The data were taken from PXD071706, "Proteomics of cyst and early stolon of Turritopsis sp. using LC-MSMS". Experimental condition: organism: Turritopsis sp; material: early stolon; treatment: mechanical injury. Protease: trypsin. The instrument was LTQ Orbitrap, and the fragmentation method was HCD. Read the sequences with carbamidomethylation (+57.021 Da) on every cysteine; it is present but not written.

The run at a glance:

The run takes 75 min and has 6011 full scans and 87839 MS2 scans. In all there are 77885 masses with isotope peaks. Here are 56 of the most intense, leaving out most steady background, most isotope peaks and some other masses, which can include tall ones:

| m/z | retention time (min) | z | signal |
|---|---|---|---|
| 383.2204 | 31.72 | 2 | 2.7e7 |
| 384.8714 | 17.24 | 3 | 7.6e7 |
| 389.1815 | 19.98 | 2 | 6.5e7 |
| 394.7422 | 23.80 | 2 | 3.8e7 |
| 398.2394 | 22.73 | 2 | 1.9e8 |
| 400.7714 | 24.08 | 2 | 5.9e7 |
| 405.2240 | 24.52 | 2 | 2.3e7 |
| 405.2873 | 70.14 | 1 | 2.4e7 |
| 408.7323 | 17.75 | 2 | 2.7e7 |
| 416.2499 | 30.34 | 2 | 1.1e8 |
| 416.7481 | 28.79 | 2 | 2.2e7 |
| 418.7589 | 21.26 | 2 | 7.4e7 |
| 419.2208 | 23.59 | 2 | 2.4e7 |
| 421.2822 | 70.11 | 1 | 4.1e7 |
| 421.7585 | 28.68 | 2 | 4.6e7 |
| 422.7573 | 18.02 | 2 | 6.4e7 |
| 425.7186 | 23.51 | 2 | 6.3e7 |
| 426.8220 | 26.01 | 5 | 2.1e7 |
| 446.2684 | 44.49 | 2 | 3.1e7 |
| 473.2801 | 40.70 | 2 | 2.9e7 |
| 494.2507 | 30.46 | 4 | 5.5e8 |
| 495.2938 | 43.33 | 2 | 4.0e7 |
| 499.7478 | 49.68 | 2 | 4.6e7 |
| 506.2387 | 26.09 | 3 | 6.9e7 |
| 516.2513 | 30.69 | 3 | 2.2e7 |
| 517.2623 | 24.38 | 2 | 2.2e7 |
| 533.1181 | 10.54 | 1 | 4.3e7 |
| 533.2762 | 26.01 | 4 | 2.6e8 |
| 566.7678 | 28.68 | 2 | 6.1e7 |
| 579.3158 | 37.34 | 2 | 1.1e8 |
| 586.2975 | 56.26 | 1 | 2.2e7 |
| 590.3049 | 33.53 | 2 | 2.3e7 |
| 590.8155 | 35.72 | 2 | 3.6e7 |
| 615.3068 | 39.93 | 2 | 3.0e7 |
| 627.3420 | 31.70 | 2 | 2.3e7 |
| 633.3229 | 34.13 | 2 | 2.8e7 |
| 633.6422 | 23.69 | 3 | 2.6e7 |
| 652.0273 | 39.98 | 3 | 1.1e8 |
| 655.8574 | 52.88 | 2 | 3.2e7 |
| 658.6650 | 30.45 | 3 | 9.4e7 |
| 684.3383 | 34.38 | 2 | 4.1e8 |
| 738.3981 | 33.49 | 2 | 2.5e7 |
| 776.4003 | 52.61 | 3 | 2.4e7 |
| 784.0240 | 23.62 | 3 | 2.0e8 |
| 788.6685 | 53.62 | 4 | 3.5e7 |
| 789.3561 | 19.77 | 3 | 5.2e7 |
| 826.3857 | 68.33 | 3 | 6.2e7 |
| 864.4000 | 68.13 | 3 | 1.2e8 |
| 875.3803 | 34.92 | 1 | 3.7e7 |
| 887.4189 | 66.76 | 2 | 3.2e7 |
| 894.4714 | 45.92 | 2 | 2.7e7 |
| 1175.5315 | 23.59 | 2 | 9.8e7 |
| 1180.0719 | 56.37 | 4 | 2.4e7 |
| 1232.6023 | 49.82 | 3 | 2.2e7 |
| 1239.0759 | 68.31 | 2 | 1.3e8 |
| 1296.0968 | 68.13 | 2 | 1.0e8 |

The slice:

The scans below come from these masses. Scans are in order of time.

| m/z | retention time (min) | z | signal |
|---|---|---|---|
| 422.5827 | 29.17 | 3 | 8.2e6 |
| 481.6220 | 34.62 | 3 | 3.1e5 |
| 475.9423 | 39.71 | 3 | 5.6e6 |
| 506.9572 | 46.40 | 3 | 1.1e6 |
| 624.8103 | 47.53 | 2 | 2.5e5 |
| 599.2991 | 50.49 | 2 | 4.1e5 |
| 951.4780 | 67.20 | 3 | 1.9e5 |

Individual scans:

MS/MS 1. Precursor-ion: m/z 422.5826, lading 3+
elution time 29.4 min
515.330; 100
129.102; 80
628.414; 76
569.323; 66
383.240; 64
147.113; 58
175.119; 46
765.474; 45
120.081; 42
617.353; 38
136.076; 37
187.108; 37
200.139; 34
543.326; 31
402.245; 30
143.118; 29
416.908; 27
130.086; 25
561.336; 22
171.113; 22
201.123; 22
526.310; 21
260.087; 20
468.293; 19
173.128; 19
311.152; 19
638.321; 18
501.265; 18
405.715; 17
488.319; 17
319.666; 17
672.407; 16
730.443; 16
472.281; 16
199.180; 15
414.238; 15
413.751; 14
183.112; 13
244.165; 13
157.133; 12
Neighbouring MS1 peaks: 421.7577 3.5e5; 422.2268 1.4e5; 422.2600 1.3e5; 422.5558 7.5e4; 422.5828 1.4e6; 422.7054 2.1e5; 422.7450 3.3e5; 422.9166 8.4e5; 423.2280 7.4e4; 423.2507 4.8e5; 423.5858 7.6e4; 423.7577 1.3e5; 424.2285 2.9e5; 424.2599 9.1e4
Proposed peptide: KSDGIHIINLR
Confidence: 0.99
Alternatives: none in contention
Annotated peaks: internal-GI-CO at 143.118 | internal-GI at 171.113 | y1 at 175.119 | internal-SDG at 260.087 | b6-NH3 2+ at 311.152 | b6 2+ at 319.666 | y6 2+ at 383.240 | y3 at 402.245 | p-NH3 3+ at 416.908 | y8 2+ at 468.293 | b5 at 501.265 | y4 at 515.330 | y10 2+ at 569.323 | y5 at 628.414 | b6 at 638.321 | y6 at 765.474

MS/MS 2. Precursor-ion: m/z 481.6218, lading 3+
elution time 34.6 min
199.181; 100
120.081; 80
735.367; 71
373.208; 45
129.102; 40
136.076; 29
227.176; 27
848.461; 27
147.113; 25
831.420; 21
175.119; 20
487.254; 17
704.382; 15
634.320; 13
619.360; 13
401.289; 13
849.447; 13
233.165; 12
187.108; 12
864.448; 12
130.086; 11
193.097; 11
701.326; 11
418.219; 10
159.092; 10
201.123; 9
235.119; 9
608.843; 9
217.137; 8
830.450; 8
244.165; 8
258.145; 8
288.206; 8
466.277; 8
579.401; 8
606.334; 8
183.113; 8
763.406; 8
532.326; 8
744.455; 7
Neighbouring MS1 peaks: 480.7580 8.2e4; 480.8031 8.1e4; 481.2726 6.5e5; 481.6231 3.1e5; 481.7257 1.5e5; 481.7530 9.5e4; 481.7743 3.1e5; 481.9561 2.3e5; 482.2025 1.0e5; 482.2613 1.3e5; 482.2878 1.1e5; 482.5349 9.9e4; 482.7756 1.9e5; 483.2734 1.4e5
Proposed peptide: IIRPVTGSSMIIR
Confidence: 0.99
Alternatives: none in contention
Annotated peaks: y1 at 175.119 | a2 at 199.181 | b2 at 227.176 | internal-VTG at 258.145 | y2 at 288.206 | y7-H2O 2+ at 373.208 | y3 at 401.289 | y4 at 532.326 | b5 at 579.401 | y11 2+ at 608.843 | y5 at 619.360 | y7 at 763.406 | y8 at 864.448

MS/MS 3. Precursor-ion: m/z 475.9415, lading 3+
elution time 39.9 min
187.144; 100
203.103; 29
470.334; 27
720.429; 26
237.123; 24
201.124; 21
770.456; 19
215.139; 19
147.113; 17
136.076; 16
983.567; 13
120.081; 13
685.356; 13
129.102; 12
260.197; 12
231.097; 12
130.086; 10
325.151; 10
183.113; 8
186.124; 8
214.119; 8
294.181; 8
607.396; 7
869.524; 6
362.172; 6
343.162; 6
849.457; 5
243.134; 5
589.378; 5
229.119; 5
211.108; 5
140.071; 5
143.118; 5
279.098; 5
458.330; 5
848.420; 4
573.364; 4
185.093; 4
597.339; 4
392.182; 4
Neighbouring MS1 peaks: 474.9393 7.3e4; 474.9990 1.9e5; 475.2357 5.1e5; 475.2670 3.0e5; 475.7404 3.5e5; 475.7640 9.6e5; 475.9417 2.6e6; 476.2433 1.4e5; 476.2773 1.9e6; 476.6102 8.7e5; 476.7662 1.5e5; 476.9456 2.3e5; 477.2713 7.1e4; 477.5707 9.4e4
Proposed peptide: TLEVNPYHPLIK as its M+2 isotope
Confidence: 0.98
Alternatives: none in contention
Annotated peaks: y1-H2O at 129.102 | y1-NH3 at 130.086 | Imm-Y at 136.076 | y1 at 147.113 | internal-VN-CO at 186.124 | y3 2+ at 187.144 | internal-EV-CO at 201.124 | internal-EV-H2O at 211.108 | internal-VN at 214.119 | b2 at 215.139 | internal-EV at 229.119 | internal-LE at 243.134 | y2 at 260.197 | internal-EVN-H2O at 325.151 | internal-EVN at 343.162 | y4 at 470.334 | y5 at 607.396 | y6 at 770.456

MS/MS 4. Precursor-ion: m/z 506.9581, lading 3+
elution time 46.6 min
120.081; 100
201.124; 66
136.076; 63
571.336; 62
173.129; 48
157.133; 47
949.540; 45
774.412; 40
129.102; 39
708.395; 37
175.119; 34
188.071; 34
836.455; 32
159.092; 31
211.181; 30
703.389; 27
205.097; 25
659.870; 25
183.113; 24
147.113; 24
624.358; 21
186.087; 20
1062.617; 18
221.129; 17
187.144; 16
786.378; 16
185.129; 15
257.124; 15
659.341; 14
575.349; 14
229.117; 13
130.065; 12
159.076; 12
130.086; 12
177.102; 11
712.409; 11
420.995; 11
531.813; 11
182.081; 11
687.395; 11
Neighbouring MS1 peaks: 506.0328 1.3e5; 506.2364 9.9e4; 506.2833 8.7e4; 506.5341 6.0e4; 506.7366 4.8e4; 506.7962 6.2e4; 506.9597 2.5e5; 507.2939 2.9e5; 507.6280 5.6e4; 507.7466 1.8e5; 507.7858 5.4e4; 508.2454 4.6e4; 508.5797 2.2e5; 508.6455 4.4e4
Proposed peptide: LSAAQVLQHPWLR
Confidence: 0.99
Alternatives: none in contention
Annotated peaks: internal-SA at 159.076 | Imm-W at 159.092 | a2 at 173.129 | y1 at 175.119 | b2-H2O at 183.113 | b2 at 201.124 | y4 at 571.336 | y10 2+ at 624.358 | y11 2+ at 659.870 | y12 2+ at 703.389 | y5 at 708.395 | y6 at 836.455 | y7 at 949.540

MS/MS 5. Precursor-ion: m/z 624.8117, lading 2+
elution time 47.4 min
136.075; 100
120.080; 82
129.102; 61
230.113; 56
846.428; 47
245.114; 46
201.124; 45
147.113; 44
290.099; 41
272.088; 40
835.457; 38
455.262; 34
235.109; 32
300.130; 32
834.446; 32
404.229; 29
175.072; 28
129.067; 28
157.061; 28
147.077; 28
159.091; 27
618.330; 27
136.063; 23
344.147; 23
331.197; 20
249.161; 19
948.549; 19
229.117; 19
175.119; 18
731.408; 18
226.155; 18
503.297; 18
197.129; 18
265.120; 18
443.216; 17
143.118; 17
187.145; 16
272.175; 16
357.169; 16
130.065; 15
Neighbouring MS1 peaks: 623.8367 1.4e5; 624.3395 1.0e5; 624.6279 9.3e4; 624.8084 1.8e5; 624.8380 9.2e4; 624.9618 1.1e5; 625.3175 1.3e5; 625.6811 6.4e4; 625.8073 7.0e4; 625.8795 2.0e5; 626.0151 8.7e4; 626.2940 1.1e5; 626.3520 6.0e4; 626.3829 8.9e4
Proposed peptide: SSDLDIDVWAK
Confidence: 0.99
Alternatives: none in contention
Annotated peaks: y1-H2O at 129.102 | a2 at 147.077 | y1 at 147.113 | b2-H2O at 157.061 | Imm-W at 159.091 | b2 at 175.072 | y2-NH3 at 201.124 | b3-H2O at 272.088 | b3 at 290.099 | internal-DLD at 344.147 | y3 at 404.229 | internal-DIDV at 443.216 | y4 at 503.297 | y5 at 618.330 | y6 at 731.408 | y7 at 846.428

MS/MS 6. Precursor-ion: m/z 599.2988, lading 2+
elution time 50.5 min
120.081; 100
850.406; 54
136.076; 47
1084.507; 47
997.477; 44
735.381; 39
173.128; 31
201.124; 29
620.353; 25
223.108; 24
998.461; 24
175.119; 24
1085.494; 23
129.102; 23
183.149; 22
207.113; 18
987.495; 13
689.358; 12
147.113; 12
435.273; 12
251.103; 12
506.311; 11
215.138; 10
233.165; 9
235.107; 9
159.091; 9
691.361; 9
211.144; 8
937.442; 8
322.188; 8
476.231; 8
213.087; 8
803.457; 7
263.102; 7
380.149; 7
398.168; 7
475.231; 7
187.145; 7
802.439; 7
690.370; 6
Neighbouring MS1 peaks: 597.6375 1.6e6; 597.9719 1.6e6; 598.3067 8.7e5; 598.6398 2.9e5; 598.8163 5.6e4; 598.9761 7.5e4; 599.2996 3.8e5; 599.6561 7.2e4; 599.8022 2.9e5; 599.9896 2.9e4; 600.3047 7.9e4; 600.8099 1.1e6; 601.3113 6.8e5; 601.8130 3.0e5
Proposed peptide: LSFDDNALFR
Confidence: 0.99
Alternatives: none in contention
Annotated peaks: Imm-F at 120.081 | a2 at 173.128 | y1 at 175.119 | b2 at 201.124 | internal-SF-CO at 207.113 | internal-SF at 235.107 | internal-FD at 263.102 | y2 at 322.188 | y3 at 435.273 | y4 at 506.311 | y5 at 620.353 | y6 at 735.381 | y7 at 850.406 | y8 at 997.477 | y9 at 1084.507

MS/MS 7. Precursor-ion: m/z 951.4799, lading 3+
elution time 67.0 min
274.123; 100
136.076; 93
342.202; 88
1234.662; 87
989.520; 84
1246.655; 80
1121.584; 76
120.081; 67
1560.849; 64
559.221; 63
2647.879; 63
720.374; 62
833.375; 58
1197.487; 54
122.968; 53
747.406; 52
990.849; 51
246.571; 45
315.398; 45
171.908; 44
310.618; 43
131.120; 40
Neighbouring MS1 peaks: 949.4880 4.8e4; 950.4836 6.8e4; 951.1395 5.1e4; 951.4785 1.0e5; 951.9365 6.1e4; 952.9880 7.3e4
Proposed peptide: EDAEAGKLLFGTVDTWLVWKMTQGR as its M+1 isotope
Confidence: 0.25
Alternatives: none of these (0.75)
Annotated peaks: Imm-F at 120.081 | y6 at 720.374 | b20-H2O 2+ at 1121.584 | b22 2+ at 1246.655

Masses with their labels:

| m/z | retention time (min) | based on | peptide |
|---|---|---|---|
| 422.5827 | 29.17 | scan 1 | KSDGIHIINLR |
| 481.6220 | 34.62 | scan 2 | IIRPVTGSSMIIR |
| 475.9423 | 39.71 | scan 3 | TLEVNPYHPLIK as its M+2 isotope |
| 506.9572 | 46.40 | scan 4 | LSAAQVLQHPWLR |
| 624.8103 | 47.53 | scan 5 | SSDLDIDVWAK |
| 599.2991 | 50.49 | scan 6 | LSFDDNALFR |
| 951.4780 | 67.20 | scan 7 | EDAEAGKLLFGTVDTWLVWKMTQGR as its M+1 isotope (only a guess) |